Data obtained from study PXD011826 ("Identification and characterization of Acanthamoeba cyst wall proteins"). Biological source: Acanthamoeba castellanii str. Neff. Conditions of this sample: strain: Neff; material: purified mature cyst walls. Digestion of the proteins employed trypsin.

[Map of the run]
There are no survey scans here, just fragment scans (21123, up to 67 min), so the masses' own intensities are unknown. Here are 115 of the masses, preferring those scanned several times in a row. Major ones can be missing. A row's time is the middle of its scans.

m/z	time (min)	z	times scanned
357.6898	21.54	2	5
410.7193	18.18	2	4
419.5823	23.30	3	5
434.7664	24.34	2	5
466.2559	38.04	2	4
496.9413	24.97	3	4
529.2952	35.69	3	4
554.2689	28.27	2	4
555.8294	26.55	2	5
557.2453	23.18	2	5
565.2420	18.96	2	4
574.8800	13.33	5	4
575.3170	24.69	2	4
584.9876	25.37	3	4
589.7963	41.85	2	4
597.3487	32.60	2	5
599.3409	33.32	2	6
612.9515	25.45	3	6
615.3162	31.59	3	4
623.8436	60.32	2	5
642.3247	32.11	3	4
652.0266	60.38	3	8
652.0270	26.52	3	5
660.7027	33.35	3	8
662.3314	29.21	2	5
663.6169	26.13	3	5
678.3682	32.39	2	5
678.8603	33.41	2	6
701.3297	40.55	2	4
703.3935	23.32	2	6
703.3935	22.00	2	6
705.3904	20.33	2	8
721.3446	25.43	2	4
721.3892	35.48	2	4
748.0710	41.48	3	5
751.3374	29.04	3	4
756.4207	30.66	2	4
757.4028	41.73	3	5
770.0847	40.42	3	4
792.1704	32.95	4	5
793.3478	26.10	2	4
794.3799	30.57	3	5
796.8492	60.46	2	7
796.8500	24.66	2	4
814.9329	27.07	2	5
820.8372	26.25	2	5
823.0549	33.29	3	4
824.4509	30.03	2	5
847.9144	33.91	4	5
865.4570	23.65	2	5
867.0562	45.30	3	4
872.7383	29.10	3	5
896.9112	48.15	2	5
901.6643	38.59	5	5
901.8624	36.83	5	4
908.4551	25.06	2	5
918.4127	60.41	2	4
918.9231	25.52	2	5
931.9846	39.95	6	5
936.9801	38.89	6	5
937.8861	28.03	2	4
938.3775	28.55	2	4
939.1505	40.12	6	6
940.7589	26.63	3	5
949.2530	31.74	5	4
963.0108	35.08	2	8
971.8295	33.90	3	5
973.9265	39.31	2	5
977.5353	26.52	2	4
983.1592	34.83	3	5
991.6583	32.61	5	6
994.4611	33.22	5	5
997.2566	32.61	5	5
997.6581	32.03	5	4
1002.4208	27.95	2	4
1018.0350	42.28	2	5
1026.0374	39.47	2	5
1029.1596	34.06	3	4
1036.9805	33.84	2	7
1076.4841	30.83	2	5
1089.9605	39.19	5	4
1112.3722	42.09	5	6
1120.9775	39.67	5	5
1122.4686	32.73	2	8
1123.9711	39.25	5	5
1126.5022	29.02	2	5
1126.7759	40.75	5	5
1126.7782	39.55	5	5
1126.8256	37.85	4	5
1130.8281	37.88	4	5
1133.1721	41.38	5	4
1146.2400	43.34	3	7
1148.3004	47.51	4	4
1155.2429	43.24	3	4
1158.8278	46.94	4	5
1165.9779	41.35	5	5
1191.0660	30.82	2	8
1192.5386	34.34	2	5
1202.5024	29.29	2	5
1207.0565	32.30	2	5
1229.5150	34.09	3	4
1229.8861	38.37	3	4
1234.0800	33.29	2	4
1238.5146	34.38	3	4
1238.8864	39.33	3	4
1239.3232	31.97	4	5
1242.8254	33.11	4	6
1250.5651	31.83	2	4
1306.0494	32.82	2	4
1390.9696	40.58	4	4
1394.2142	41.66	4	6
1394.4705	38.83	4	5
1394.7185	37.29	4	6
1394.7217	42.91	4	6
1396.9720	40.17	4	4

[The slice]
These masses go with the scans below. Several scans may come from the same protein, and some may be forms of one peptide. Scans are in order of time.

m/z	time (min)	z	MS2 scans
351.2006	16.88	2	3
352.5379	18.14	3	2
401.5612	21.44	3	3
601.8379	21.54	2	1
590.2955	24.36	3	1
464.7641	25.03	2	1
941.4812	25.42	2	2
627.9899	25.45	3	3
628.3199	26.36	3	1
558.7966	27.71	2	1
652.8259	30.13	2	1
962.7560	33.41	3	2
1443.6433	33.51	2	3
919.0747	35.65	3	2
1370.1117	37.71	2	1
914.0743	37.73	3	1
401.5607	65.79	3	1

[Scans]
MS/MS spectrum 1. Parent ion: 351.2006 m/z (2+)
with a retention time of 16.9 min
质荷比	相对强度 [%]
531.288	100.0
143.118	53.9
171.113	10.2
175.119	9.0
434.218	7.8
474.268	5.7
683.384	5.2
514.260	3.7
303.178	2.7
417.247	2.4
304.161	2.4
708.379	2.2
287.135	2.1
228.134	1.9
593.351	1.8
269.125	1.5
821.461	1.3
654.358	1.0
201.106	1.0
Ranked matches:
* GIGGIER, 99%
Peak annotations:
143.118	a2
171.113	b2
175.119	y1
228.134	b3
287.135	y2-NH3
304.161	y2
417.247	y3
474.268	y4
514.260	y5-NH3
531.288	y5

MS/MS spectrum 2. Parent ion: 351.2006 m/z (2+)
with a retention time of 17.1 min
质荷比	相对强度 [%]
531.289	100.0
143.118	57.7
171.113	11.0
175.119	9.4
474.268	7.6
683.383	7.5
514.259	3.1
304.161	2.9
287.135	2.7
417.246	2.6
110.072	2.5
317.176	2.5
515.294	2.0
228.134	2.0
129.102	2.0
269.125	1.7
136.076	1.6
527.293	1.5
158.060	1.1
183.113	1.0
Same precursor as scan 1 and at about the same time. Recurring here: that scan's b2, b3, y1, y2, y3, y4 and y5.
Ranked matches:
* GIGGIER, 99%
Peak annotations:
143.118	a2
171.113	b2
175.119	y1
228.134	b3
287.135	y2-NH3
304.161	y2
417.246	y3
474.268	y4
514.259	y5-NH3
531.289	y5

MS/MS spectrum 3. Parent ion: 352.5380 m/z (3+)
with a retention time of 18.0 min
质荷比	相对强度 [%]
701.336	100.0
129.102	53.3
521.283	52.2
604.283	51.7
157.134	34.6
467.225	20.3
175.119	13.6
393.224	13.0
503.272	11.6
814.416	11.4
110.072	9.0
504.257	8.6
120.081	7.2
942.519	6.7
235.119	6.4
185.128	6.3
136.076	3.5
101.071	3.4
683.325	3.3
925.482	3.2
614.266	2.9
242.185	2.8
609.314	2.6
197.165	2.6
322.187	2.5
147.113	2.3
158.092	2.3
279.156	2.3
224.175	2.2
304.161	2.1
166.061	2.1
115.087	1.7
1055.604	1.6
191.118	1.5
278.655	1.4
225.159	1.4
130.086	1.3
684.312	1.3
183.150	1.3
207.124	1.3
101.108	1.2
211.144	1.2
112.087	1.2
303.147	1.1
Ranked matches:
* LKLPHYER, 99%
Peak annotations:
101.108	imm(K)
110.072	imm(H)
112.087	imm(R-NH3)
136.076	imm(Y)
158.092	y1-NH3
175.119	y1
183.150	int LP-CO
207.124	int PH-CO
211.144	int LP
224.175	b2-H2O
225.159	b2-NH3
235.119	int PH
242.185	b2
304.161	y2
467.225	y3
604.283	y4
683.325	y5-H2O
684.312	y5-NH3
701.336	y5
814.416	y6
925.482	y7-NH3
942.519	y7
1055.604	parent

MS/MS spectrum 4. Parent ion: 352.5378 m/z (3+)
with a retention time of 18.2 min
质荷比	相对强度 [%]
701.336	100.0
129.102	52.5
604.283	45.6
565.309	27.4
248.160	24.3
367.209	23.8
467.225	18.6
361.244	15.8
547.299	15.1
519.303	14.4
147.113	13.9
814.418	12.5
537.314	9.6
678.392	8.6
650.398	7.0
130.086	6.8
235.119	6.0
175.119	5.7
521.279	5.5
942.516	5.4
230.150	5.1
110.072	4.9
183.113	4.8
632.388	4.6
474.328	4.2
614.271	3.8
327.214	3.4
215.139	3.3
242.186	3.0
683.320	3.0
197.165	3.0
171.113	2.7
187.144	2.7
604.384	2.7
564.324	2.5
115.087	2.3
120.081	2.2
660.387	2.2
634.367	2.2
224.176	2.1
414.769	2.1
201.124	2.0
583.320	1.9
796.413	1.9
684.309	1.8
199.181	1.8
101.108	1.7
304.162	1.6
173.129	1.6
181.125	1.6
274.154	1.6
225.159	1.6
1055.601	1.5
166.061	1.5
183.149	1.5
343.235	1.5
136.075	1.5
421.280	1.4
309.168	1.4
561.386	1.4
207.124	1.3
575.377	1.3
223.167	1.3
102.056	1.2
The same precursor as scan 3 and at about the same time. The peaks in common include that scan's b2, y1, y2, y3, y4, y5, y6 and y7.
Ranked matches:
* LKLPHYER, 99%
Peak annotations:
101.108	imm(K)
102.056	imm(E)
110.072	imm(H)
136.075	imm(Y)
175.119	y1
207.124	int PH-CO
224.176	b2-H2O
225.159	b2-NH3
235.119	int PH
242.186	b2
304.162	y2
467.225	y3
604.283	y4
683.320	y5-H2O
684.309	y5-NH3
701.336	y5
796.413	y6-H2O
814.418	y6
942.516	y7
1055.601	parent

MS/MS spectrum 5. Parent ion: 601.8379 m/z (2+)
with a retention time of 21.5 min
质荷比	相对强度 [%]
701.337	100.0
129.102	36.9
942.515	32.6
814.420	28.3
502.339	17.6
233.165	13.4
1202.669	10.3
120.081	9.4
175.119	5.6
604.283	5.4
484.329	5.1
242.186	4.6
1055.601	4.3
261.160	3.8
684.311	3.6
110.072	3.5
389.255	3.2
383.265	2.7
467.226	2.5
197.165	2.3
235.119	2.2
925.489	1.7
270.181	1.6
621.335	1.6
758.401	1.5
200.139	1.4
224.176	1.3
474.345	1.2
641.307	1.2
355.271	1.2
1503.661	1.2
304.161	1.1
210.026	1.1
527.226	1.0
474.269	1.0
Compared with scan 3, this peptide measures about 147.07 Da heavier. The peaks in common include scan 3's y1, y2, y3, y4, y5, y6 and y7. Moved by the same mass: that scan's b2 to 389.255 (b3 here).
Ranked matches:
* FLKLPHYER, 99%
Peak annotations:
110.072	imm(H)
120.081	imm(F)
175.119	y1
233.165	a2
235.119	int PH
242.186	int LK
261.160	b2
304.161	y2
355.271	int LKL
389.255	b3
467.226	y3
474.345	a4
484.329	b4-H2O
502.339	b4
527.226	int PHYE
604.283	y4
684.311	y5-NH3
701.337	y5
814.420	y6
925.489	y7-NH3
942.515	y7
1055.601	y8
1202.669	parent

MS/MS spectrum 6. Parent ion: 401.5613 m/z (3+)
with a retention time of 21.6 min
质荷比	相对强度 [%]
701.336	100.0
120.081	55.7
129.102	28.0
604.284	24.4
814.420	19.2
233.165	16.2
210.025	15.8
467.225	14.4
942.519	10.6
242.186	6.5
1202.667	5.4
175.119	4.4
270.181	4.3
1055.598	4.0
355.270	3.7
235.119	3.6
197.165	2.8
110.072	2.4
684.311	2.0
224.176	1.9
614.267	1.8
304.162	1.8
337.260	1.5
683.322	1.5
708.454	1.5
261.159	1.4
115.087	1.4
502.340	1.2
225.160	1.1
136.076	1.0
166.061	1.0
Same neutral mass as scan 5, in a different charge state and at about the same time. Recurring here: that scan's y1, y2, y3, y4, y5, y6, y7 and y8.
Ranked matches:
* FLKLPHYER, 99%
Peak annotations:
110.072	imm(H)
120.081	imm(F)
136.076	imm(Y)
175.119	y1
233.165	a2
235.119	int PH
242.186	int LK
261.159	b2
304.162	y2
355.270	int LKL
467.225	y3
502.340	b4
604.284	y4
683.322	y5-H2O
684.311	y5-NH3
701.336	y5
814.420	y6
942.519	y7
1055.598	y8
1202.667	parent

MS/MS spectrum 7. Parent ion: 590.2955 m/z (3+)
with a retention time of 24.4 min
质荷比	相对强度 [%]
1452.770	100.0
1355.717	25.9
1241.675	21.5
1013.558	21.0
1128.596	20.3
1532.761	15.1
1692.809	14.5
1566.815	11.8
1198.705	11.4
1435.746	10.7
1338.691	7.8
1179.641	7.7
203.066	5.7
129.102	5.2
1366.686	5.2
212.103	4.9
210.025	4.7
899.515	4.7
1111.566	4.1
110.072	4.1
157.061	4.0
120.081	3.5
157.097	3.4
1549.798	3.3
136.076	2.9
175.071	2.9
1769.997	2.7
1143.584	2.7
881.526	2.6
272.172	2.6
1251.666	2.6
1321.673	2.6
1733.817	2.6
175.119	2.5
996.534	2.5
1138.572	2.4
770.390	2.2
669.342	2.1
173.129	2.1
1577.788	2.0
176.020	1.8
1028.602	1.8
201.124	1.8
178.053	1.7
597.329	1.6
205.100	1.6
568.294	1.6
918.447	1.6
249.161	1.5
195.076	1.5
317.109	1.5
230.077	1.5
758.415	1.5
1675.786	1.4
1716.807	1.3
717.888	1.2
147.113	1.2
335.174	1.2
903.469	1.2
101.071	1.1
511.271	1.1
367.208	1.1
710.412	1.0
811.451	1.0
Ranked matches:
* SDNPNIDNATLWRPR, 99%
Peak annotations:
175.071	a2
175.119	y1
203.066	b2
212.103	int NP
230.077	int DN
272.172	y2
317.109	b3
597.329	y4-NH3
710.412	y5-NH3
717.888	y12-H2O^2+
811.451	y6-NH3
899.515	y7
996.534	y8-NH3
1013.558	y8
1111.566	y9-NH3
1128.596	y9
1241.675	y10
1338.691	y11-NH3
1355.717	y11
1435.746	y12-NH3
1452.770	y12
1549.798	y13-NH3
1566.815	y13

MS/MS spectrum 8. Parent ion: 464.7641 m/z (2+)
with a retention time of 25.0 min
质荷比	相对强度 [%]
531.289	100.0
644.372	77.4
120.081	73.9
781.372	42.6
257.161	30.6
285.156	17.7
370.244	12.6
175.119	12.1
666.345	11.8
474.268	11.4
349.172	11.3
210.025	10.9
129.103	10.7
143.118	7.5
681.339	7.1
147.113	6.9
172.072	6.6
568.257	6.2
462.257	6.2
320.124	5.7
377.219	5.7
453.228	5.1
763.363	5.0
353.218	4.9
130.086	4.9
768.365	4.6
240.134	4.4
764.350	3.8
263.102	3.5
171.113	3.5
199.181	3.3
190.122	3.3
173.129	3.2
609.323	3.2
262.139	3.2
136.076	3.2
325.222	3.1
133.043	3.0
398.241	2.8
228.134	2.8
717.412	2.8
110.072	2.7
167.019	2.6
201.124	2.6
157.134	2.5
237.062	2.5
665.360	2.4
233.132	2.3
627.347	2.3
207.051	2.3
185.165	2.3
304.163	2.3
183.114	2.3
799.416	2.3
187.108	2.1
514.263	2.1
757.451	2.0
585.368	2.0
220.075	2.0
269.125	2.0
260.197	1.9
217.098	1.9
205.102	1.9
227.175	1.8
Ranked matches:
* GGGLLGGIER, 99%
Peak annotations:
172.072	b3
175.119	y1
228.134	int GGL
257.161	a4
285.156	b4
304.163	y2
370.244	a5
398.241	b5
474.268	y4
514.263	y5-NH3
531.289	y5
627.347	y6-NH3
644.372	y6
757.451	y7

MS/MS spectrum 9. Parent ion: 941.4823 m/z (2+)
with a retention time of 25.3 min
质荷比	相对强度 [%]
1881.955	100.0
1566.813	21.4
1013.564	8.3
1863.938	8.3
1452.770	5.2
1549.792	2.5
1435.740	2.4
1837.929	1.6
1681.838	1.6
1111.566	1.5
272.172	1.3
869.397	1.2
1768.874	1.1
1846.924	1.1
Relative to scan 7, the neutral mass is about 113.09 Da heavier. Recurring here: that scan's y2, y8, y12 and y13.
Ranked matches:
* ISDNPNIDNATLWRPR, 90%
Peak annotations:
272.172	y2
869.397	b8
1013.564	y8
1111.566	y9-NH3
1435.740	y12-NH3
1452.770	y12
1549.792	y13-NH3
1566.813	y13
1681.838	y14
1768.874	y15
1881.955	parent

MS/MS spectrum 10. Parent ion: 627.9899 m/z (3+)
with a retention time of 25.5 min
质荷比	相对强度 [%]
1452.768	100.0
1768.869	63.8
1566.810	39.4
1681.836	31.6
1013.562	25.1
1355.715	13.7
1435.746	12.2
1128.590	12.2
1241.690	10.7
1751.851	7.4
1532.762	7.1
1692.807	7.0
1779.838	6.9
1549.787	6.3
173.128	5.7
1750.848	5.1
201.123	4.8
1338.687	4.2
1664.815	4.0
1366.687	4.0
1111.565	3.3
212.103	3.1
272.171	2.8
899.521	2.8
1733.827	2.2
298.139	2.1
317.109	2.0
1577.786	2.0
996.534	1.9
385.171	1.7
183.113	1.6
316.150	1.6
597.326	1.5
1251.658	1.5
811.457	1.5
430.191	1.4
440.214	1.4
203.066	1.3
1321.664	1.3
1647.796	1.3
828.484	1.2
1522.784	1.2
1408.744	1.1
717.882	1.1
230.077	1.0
The same neutral mass as scan 9, at another charge and at about the same time. The peaks in common include scan 9's y2, y8, y12, y13, y14 and y15.
Ranked matches:
* ISDNPNIDNATLWRPR, 99%
Peak annotations:
173.128	a2
183.113	b2-H2O
201.123	b2
203.066	int SD
212.103	int NP
230.077	int DN
272.171	y2
298.139	b3-H2O
316.150	b3
317.109	int SDN
430.191	b4
440.214	int PNID
597.326	y4-NH3
717.882	y12-H2O^2+
811.457	y6-NH3
828.484	y6
899.521	y7
996.534	y8-NH3
1013.562	y8
1111.565	y9-NH3
1128.590	y9
1338.687	y11-NH3
1355.715	y11
1435.746	y12-NH3
1452.768	y12
1549.787	y13-NH3
1566.810	y13
1664.815	y14-NH3
1681.836	y14
1750.848	y15-H2O
1751.851	y15-NH3
1768.869	y15

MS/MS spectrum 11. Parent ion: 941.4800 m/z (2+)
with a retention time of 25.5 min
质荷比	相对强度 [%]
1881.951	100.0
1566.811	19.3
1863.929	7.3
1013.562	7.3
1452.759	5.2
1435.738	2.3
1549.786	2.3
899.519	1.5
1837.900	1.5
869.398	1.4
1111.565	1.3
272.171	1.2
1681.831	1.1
Same neutral mass as scan 10, at another charge and at about the same time. Shared peaks include scan 10's y2, y7, y8, y12, y13 and y14.
Ranked matches:
* ISDNPNIDNATLWRPR, 90%
Peak annotations:
272.171	y2
869.398	b8
899.519	y7
1013.562	y8
1111.565	y9-NH3
1435.738	y12-NH3
1452.759	y12
1549.786	y13-NH3
1566.811	y13
1681.831	y14
1881.951	parent

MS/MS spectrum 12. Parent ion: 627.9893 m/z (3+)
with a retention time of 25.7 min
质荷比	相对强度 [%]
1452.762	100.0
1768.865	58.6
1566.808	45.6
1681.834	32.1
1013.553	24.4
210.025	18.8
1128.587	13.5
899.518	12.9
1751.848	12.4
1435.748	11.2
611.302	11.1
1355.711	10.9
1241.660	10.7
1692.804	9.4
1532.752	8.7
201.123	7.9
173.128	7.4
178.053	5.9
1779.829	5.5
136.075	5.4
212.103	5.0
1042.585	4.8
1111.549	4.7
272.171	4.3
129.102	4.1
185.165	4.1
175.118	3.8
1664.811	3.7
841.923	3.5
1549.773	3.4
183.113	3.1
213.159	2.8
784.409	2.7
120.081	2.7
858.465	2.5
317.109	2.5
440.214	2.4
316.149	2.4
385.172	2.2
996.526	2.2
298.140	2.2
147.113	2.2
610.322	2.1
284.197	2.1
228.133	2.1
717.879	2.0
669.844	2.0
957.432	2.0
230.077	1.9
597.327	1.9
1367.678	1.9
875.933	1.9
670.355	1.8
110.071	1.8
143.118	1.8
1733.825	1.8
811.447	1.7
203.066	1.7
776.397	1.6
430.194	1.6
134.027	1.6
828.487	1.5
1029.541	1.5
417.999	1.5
The same neutral mass as scan 11, at another charge and at about the same time. Shared peaks include scan 11's y2, y7, y8, y12, y13 and y14.
Ranked matches:
* ISDNPNIDNATLWRPR, 99%
Peak annotations:
173.128	a2
175.118	y1
183.113	b2-H2O
201.123	b2
203.066	int SD
212.103	int NP
228.133	int NI
230.077	int DN
272.171	y2
298.140	b3-H2O
316.149	b3
317.109	int SDN
430.194	b4
440.214	int PNID
597.327	y4-NH3
669.844	y11-NH3^2+
717.879	y12-H2O^2+
811.447	y6-NH3
828.487	y6
875.933	y15-H2O^2+
899.518	y7
996.526	y8-NH3
1013.553	y8
1128.587	y9
1241.660	y10
1355.711	y11
1435.748	y12-NH3
1452.762	y12
1549.773	y13-NH3
1566.808	y13
1664.811	y14-NH3
1681.834	y14
1751.848	y15-NH3
1768.865	y15

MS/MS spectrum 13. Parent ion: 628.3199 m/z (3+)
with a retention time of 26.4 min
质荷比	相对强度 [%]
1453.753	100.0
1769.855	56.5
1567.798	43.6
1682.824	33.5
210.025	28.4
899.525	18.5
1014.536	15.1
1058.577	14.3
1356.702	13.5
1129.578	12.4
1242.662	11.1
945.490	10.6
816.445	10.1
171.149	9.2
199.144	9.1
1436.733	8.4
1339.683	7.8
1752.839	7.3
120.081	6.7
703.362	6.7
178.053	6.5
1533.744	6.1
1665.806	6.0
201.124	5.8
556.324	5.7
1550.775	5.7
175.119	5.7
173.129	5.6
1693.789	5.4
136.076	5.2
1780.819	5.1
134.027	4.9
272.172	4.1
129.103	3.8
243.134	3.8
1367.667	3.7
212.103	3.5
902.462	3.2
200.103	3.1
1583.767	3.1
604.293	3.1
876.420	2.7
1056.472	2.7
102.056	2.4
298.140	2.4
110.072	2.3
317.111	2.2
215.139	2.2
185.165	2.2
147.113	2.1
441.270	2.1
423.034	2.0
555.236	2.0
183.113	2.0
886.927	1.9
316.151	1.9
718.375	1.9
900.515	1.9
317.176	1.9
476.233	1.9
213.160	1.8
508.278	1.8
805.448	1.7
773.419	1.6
Relative to scan 9, this peptide measures about 0.99 Da heavier. The peaks in common include that scan's y2. Moved by the same mass: scan 9's y12 to 1453.753, y13 to 1567.798, y14 to 1682.824, y15 to 1769.855.
Ranked matches:
* ISDNPNIDN(+0.98)ATLWRPR, 98%
Peak annotations:
173.129	a2
175.119	y1
183.113	b2-H2O
201.124	b2
212.103	int NP
215.139	int TL
272.172	y2
298.140	b3-H2O
316.151	b3
317.111	int SDN
718.375	y12-H2O^2+
876.420	y15-H2O^2+
899.525	y7
1129.578	y9
1242.662	y10
1339.683	y11-NH3
1356.702	y11
1436.733	y12-NH3
1453.753	y12
1550.775	y13-NH3
1567.798	y13
1665.806	y14-NH3
1682.824	y14
1752.839	y15-NH3
1769.855	y15

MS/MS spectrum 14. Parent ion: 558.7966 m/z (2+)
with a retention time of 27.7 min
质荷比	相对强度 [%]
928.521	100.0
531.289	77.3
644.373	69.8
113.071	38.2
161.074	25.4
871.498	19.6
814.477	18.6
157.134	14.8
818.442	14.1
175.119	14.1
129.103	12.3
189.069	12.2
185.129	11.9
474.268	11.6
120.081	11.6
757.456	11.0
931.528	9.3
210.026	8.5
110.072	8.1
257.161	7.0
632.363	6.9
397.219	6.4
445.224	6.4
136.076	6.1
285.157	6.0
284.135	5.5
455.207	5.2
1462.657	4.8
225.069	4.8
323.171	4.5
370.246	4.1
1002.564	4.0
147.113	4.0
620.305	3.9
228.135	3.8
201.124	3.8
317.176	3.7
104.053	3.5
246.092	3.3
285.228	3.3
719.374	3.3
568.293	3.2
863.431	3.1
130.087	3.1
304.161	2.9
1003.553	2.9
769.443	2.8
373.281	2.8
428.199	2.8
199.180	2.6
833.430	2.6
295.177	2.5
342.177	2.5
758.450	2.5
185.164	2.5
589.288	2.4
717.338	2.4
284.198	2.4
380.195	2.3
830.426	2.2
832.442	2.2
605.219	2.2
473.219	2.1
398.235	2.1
Compared with scan 8, this peptide measures about 188.07 Da heavier. Shared peaks include scan 8's y1, y2, y4, y5, y6 and y7. Moved by the same mass: that scan's b4 to 473.219 (b6 here).
Ranked matches:
* GMGGGLLGGIER, 99%
Peak annotations:
104.053	imm(M)
161.074	a2
175.119	y1
189.069	b2
228.135	int GGL
246.092	b3
284.198	int GLL
285.157	int GGGL
304.161	y2
445.224	a6
455.207	b6-H2O
473.219	b6
474.268	y4
531.289	y5
568.293	b7-H2O
644.373	y6
757.456	y7
814.477	y8
871.498	y9
928.521	y10

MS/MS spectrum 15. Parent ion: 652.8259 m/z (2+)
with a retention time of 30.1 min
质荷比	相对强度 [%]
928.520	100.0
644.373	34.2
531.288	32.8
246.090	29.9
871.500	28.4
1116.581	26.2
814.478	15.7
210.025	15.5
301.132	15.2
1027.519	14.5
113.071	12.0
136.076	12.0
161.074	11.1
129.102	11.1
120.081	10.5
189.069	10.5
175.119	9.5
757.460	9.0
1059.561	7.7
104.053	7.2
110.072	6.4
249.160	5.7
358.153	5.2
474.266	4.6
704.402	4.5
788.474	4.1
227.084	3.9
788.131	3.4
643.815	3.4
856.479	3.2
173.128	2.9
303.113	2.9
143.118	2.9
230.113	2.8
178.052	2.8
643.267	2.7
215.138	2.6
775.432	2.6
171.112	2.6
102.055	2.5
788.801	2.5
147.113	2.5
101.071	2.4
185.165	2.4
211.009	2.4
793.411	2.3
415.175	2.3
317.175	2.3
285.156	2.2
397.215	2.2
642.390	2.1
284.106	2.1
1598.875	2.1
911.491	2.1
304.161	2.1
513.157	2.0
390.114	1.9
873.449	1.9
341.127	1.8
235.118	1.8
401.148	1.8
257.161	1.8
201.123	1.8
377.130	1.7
Compared with scan 14, this peptide measures about 188.06 Da heavier. The peaks in common include that scan's y2, y4, y5, y6, y7, y8, y9 and y10.
Ranked matches:
* GMGMGGGLLGGIER, 99%
Peak annotations:
102.055	imm(E)
104.053	imm(M)
143.118	int GL-CO
161.074	a2
171.112	int GL
175.119	y1
189.069	b2
246.090	b3
285.156	int GGGL
303.113	int GMGG
304.161	y2
377.130	b4
474.266	y4
531.288	y5
643.267	b8-H2O
643.815	parent-H2O^2+
644.373	y6
757.460	y7
814.478	y8
871.500	y9
911.491	y10-NH3
928.520	y10
1059.561	y11
1116.581	y12

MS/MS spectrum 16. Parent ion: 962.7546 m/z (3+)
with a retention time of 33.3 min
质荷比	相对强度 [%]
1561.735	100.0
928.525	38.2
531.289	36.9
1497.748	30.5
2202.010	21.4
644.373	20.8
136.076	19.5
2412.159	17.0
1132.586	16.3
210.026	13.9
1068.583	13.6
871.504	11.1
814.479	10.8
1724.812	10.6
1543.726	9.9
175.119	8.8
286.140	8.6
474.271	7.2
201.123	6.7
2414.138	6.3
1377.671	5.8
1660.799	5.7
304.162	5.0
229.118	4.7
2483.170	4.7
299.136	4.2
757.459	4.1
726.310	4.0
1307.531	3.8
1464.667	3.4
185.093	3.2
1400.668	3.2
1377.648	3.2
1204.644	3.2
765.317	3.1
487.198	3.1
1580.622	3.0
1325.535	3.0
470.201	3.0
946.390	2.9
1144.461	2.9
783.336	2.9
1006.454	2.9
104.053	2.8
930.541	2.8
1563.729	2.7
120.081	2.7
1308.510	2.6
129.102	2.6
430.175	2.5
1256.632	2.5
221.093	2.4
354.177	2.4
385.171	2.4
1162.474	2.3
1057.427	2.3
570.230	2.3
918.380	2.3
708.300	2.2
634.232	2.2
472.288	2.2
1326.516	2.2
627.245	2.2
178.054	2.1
Relative to scan 15, the neutral mass is about 1581.60 Da heavier. The peaks in common include scan 15's y2, y4, y5, y6, y7, y8, y9 and y10.
Ranked matches:
* DLGYGGYGYESYPSGGMGM(+15.99)GGGLLGGIER, 90%
Peak annotations:
104.053	imm(M)
136.076	imm(Y)
175.119	y1
185.093	int PS
201.123	a2
221.093	int GY
229.118	b2
286.140	b3
299.136	int PSGG
304.162	y2
430.175	int PSGGM
474.271	y4
487.198	int PSGGMG
531.289	y5
644.373	y6
708.300	b7-H2O
726.310	b7
757.459	y7
765.317	b8-H2O
783.336	b8
814.479	y8
871.504	y9
928.525	y10
946.390	b9
1057.427	b10-H2O
1068.583	y12-CH4SO
1132.586	y12
1144.461	b11-H2O
1162.474	b11
1307.531	b12-H2O
1325.535	b12
1377.671	y15
1497.748	y17-CH4SO
1543.726	y17-H2O
1561.735	y17
1724.812	y18

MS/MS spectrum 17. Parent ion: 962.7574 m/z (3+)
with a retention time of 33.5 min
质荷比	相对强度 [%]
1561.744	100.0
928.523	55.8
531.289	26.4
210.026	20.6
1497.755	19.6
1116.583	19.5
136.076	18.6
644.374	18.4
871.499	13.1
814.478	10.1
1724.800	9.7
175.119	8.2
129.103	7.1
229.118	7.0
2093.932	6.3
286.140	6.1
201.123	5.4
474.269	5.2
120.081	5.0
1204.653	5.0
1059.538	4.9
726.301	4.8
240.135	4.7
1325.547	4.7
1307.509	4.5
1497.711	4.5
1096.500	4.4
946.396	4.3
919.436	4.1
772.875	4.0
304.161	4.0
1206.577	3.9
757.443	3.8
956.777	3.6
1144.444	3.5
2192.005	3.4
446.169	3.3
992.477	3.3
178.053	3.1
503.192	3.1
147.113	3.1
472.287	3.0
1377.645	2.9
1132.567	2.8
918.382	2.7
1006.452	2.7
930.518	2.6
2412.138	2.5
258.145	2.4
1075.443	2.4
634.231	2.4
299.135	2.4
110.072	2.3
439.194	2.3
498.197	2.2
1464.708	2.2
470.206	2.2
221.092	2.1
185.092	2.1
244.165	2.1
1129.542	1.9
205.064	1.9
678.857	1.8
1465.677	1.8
Same precursor as scan 16 and at about the same time. A modification may sit on another residue here, which would move the fragments between the two sites. Shared peaks include scan 16's y5, y6, y8, y9, y10, y15, y17 and y18.
Ranked matches:
* DLGYGGYGYESYPSGGM(+15.99)GMGGGLLGGIER, 85%
Peak annotations:
136.076	imm(Y)
175.119	y1
185.092	int PS
201.123	a2
205.064	int GM(+15.99)
221.092	int GY
229.118	b2
258.145	a3
286.140	b3
299.135	int PSGG
304.161	y2
446.169	int PSGGM(+15.99)
474.269	y4
503.192	int PSGGM(+15.99)G
531.289	y5
644.374	y6
726.301	b7
814.478	y8
871.499	y9
928.523	y10
946.396	b9
1075.443	b10
1116.583	y12
1144.444	b11-H2O
1307.509	b12-H2O
1325.547	b12
1377.645	y15
1464.708	y16
1497.755	y17-CH4SO
1561.744	y17
1724.800	y18

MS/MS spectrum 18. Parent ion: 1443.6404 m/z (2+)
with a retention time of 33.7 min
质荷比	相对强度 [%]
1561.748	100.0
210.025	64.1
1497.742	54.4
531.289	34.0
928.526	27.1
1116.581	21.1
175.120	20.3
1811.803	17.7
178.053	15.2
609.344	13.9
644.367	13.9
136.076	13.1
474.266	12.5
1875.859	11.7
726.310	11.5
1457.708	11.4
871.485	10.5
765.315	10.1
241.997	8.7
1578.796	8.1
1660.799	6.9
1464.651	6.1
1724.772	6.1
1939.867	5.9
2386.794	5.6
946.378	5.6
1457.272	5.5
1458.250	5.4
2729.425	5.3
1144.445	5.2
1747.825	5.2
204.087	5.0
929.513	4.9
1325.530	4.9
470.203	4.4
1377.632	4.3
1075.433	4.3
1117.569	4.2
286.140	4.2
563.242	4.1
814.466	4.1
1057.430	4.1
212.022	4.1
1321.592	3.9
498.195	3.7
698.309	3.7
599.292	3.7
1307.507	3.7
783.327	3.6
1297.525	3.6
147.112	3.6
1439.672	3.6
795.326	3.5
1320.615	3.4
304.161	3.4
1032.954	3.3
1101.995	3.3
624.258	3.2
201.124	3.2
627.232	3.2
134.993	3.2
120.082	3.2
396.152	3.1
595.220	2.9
The same neutral mass as scan 17, at another charge and at about the same time. The peaks in common include that scan's y4, y5, y6, y8, y9, y10, y12 and y17.
Ranked matches:
* DLGYGGYGYESYPSGGM(+15.99)GMGGGLLGGIER, 98%
Peak annotations:
136.076	imm(Y)
175.120	y1
201.124	a2
286.140	b3
304.161	y2
474.266	y4
531.289	y5
563.242	b6
644.367	y6
698.309	a7
726.310	b7
765.315	b8-H2O
783.327	b8
814.466	y8
871.485	y9
928.526	y10
946.378	b9
1057.430	b10-H2O
1075.433	b10
1116.581	y12
1144.445	b11-H2O
1307.507	b12-H2O
1320.615	y14
1325.530	b12
1377.632	y28-NH3^2+
1497.742	y17-CH4SO
1561.748	y17
1660.799	y18-CH4SO

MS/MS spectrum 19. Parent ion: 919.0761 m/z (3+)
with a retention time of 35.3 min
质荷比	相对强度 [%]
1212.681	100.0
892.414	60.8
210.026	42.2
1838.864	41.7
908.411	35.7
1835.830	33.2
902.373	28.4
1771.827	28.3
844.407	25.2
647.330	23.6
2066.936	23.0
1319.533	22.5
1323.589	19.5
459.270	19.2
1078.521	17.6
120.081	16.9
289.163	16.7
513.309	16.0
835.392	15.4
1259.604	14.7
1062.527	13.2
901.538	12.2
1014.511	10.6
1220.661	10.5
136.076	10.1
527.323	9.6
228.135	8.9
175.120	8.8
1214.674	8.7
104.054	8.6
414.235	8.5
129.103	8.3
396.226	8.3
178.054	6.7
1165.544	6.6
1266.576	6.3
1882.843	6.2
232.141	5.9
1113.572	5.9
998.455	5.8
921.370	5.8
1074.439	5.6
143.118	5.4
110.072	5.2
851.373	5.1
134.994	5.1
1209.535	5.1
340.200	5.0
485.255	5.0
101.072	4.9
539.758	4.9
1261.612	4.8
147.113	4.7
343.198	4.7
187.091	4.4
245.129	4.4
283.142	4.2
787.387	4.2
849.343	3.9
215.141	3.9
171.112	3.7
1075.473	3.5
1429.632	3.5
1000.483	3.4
Ranked matches:
* GLGMGGGMGMAPGMGGIGGM(+15.99)GLGGMGMGLGGR, 70%
* GLGMGGGMGMAPGMGGIGGMGLGGM(+15.99)GMGLGGR, 30%
The doubt is over which residue is modified.
Peak annotations for the first candidate:
104.054	imm(M)
143.118	a2
171.112	b2
175.120	y1
228.135	b3
232.141	y2
289.163	y3
459.270	y5
647.330	y7
835.392	y9
849.343	b10
892.414	y10
902.373	b11-H2O
1062.527	y12
1074.439	b13
1209.535	y13
1259.604	y15-CH4SO
1266.576	y14
1319.533	b16
1323.589	y15
1835.830	y21

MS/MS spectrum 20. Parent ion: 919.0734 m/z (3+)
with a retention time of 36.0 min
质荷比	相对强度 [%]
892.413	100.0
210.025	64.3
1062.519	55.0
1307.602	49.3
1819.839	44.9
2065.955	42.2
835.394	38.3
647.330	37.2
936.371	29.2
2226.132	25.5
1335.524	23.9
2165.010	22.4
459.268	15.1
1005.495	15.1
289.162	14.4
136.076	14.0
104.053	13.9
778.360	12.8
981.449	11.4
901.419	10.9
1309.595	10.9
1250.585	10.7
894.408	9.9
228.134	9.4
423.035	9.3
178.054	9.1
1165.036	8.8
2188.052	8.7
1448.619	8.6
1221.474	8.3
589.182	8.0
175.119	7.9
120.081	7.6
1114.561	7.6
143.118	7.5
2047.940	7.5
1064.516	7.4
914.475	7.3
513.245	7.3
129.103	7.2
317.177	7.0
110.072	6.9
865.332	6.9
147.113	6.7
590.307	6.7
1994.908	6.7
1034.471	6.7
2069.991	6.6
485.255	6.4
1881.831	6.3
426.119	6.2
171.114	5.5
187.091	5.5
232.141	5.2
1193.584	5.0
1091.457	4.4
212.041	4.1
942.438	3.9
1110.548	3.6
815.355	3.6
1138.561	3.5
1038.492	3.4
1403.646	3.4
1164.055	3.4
Ranked matches:
* GLGMGGGM(+15.99)GMAPGMGGIGGMGLGGMGMGLGGR, 45%
* GLGM(+15.99)GGGMGMAPGMGGIGGMGLGGMGMGLGGR, 30%
* GLGMGGGMGM(+15.99)APGMGGIGGMGLGGMGMGLGGR, 25%
The doubt is over which residue is modified.
Peak annotations for the first candidate:
104.053	imm(M)
143.118	a2
171.114	b2
175.119	y1
228.134	b3
232.141	y2
289.162	y3
459.268	y5
590.307	y6
647.330	y7
778.360	y8
835.394	y9
865.332	b10
892.413	y10
936.371	b11
1005.495	y11
1062.519	y12
1221.474	b14
1250.585	y14
1307.602	y15
1335.524	b16
1403.646	y16-NH3
1448.619	b17
1819.839	y21

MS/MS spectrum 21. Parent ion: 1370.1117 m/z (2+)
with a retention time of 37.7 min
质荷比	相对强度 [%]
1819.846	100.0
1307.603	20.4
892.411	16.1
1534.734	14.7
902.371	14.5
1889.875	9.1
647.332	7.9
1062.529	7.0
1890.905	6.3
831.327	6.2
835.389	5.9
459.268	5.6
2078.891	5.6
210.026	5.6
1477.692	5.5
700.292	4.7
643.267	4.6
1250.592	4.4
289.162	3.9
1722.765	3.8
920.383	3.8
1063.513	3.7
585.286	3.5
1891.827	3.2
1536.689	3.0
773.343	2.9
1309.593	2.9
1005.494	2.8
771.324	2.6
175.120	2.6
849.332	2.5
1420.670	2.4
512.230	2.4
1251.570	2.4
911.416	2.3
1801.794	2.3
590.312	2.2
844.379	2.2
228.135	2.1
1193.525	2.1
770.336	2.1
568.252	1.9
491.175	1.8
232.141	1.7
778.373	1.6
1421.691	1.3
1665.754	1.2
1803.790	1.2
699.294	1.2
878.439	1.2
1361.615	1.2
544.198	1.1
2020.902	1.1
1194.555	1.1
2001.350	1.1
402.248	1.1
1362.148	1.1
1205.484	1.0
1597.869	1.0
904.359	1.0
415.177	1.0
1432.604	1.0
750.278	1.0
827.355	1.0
Ranked matches:
* GLGMGGGMGMAPGMGGIGGMGLGGMGMGLGGR, 99%
Peak annotations:
175.120	y1
228.135	b3
232.141	y2
289.162	y3
402.248	y4
459.268	y5
512.230	b7-H2O
590.312	y6
643.267	b8-H2O
647.332	y7
700.292	b9-H2O
778.373	y8
831.327	b10-H2O
835.389	y9
849.332	b10
892.411	y10
902.371	b11-H2O
920.383	b11
1005.494	y11
1062.529	y12
1205.484	b14
1250.592	y14
1307.603	y15
1361.615	parent-NH3^2+
1420.670	y16
1432.604	b17
1477.692	y17
1534.734	y18
1665.754	y19
1722.765	y20
1819.846	y21
1890.905	y22

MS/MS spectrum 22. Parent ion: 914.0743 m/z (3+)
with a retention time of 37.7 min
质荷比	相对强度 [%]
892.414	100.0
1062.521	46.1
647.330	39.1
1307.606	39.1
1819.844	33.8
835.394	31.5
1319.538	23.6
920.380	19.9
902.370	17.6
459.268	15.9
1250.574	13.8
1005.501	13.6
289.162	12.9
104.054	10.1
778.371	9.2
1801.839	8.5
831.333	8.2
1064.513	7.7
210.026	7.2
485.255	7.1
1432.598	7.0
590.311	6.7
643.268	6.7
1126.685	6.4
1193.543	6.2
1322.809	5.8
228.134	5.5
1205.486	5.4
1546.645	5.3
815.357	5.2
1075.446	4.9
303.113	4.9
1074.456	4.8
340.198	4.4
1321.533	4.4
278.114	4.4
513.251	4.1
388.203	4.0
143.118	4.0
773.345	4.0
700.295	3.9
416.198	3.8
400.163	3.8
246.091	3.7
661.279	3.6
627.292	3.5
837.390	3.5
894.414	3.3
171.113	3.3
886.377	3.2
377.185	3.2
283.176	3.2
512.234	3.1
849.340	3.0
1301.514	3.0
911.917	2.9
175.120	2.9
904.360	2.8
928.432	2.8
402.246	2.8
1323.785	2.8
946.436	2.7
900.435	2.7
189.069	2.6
Ranked matches:
* GLGMGGGMGMAPGMGGIGGMGLGGMGMGLGGR picked at isotope +1, 99%
Peak annotations:
104.054	imm(M)
143.118	a2
171.113	b2
175.120	y1
189.069	int GM
228.134	b3
246.091	int GMG
289.162	y3
303.113	int GMGG
388.203	a5
400.163	int PGMGG
402.246	y4
416.198	b5
459.268	y5
512.234	b7-H2O
513.251	int PGMGGI
590.311	y6
643.268	b8-H2O
647.330	y7
661.279	b8
700.295	b9-H2O
778.371	y8
831.333	b10-H2O
835.394	y9
849.340	b10
892.414	y10
902.370	b11-H2O
920.380	b11
1005.501	y11
1062.521	y12
1074.456	b13
1205.486	b14
1250.574	y14
1301.514	b16-H2O
1307.606	y15
1319.538	b16
1819.844	y21

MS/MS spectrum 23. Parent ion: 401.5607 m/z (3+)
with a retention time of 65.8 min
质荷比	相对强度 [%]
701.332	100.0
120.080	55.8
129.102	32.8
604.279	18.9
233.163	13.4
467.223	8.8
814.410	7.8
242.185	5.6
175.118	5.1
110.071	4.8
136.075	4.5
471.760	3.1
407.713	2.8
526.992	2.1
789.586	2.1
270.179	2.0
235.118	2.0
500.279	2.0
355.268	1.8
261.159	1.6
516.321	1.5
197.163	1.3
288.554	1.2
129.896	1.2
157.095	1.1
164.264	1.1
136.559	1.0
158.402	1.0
Same neutral mass as scan 5, at another charge, but 44 min later. Shared peaks include that scan's b2, y1, y3, y4, y5 and y6.
Ranked matches:
* FLKLPHYER, 99%
Peak annotations:
110.071	imm(H)
120.080	imm(F)
136.075	imm(Y)
175.118	y1
233.163	a2
235.118	int PH
242.185	int LK
261.159	b2
355.268	int LKL
407.713	y6^2+
467.223	y3
471.760	y7^2+
604.279	y4
701.332	y5
814.410	y6

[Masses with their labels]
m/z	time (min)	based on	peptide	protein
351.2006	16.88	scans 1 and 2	GIGGIER	Hsp20/alpha crystallin superfamily protein (L8GZP5)
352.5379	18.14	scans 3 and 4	LKLPHYER	Hsp20/alpha crystallin superfamily protein (L8GZP5)
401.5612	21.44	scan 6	FLKLPHYER	Hsp20/alpha crystallin superfamily protein (L8GZP5)
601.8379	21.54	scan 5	FLKLPHYER	Hsp20/alpha crystallin superfamily protein (L8GZP5)
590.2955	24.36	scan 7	SDNPNIDNATLWRPR	Hsp20/alpha crystallin superfamily protein (L8GZP5)
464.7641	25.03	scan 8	GGGLLGGIER	Hsp20/alpha crystallin superfamily protein (L8GZP5)
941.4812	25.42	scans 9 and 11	ISDNPNIDNATLWRPR	Hsp20/alpha crystallin superfamily protein (L8GZP5)
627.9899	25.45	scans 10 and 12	ISDNPNIDNATLWRPR	Hsp20/alpha crystallin superfamily protein (L8GZP5)
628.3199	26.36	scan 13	ISDNPNIDN(+0.98)ATLWRPR	Hsp20/alpha crystallin superfamily protein (L8GZP5)
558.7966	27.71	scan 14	GMGGGLLGGIER	Hsp20/alpha crystallin superfamily protein (L8GZP5)
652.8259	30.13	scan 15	GMGMGGGLLGGIER	Hsp20/alpha crystallin superfamily protein (L8GZP5)
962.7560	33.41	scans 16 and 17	DLGYGGYGYESYPSGGMGM(+15.99)GGGLLGGIER	Hsp20/alpha crystallin superfamily protein (L8GZP5)
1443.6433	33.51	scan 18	DLGYGGYGYESYPSGGM(+15.99)GMGGGLLGGIER	Hsp20/alpha crystallin superfamily protein (L8GZP5)
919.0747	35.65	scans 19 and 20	GLGMGGGMGMAPGMGGIGGM(+15.99)GLGGMGMGLGGR (site uncertain)	Hsp20/alpha crystallin superfamily protein (L8GZP5)
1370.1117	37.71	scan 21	GLGMGGGMGMAPGMGGIGGMGLGGMGMGLGGR	Hsp20/alpha crystallin superfamily protein (L8GZP5)
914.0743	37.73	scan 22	GLGMGGGMGMAPGMGGIGGMGLGGMGMGLGGR picked at isotope +1	Hsp20/alpha crystallin superfamily protein (L8GZP5)
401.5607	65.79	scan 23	FLKLPHYER	Hsp20/alpha crystallin superfamily protein (L8GZP5)

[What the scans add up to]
- Scans 1, 2, 3, 4, 5, 6, 7, 8, 9, 10, 11, 12, 13, 14, 15, 16, 17, 18, 19, 20, 21, 22 and 23: 10 peptides of Hsp20/alpha crystallin superfamily protein (ACA1_209250, L8GZP5). These scans cover residues 169-197, 202-240 and 248-272 of its 414 residues.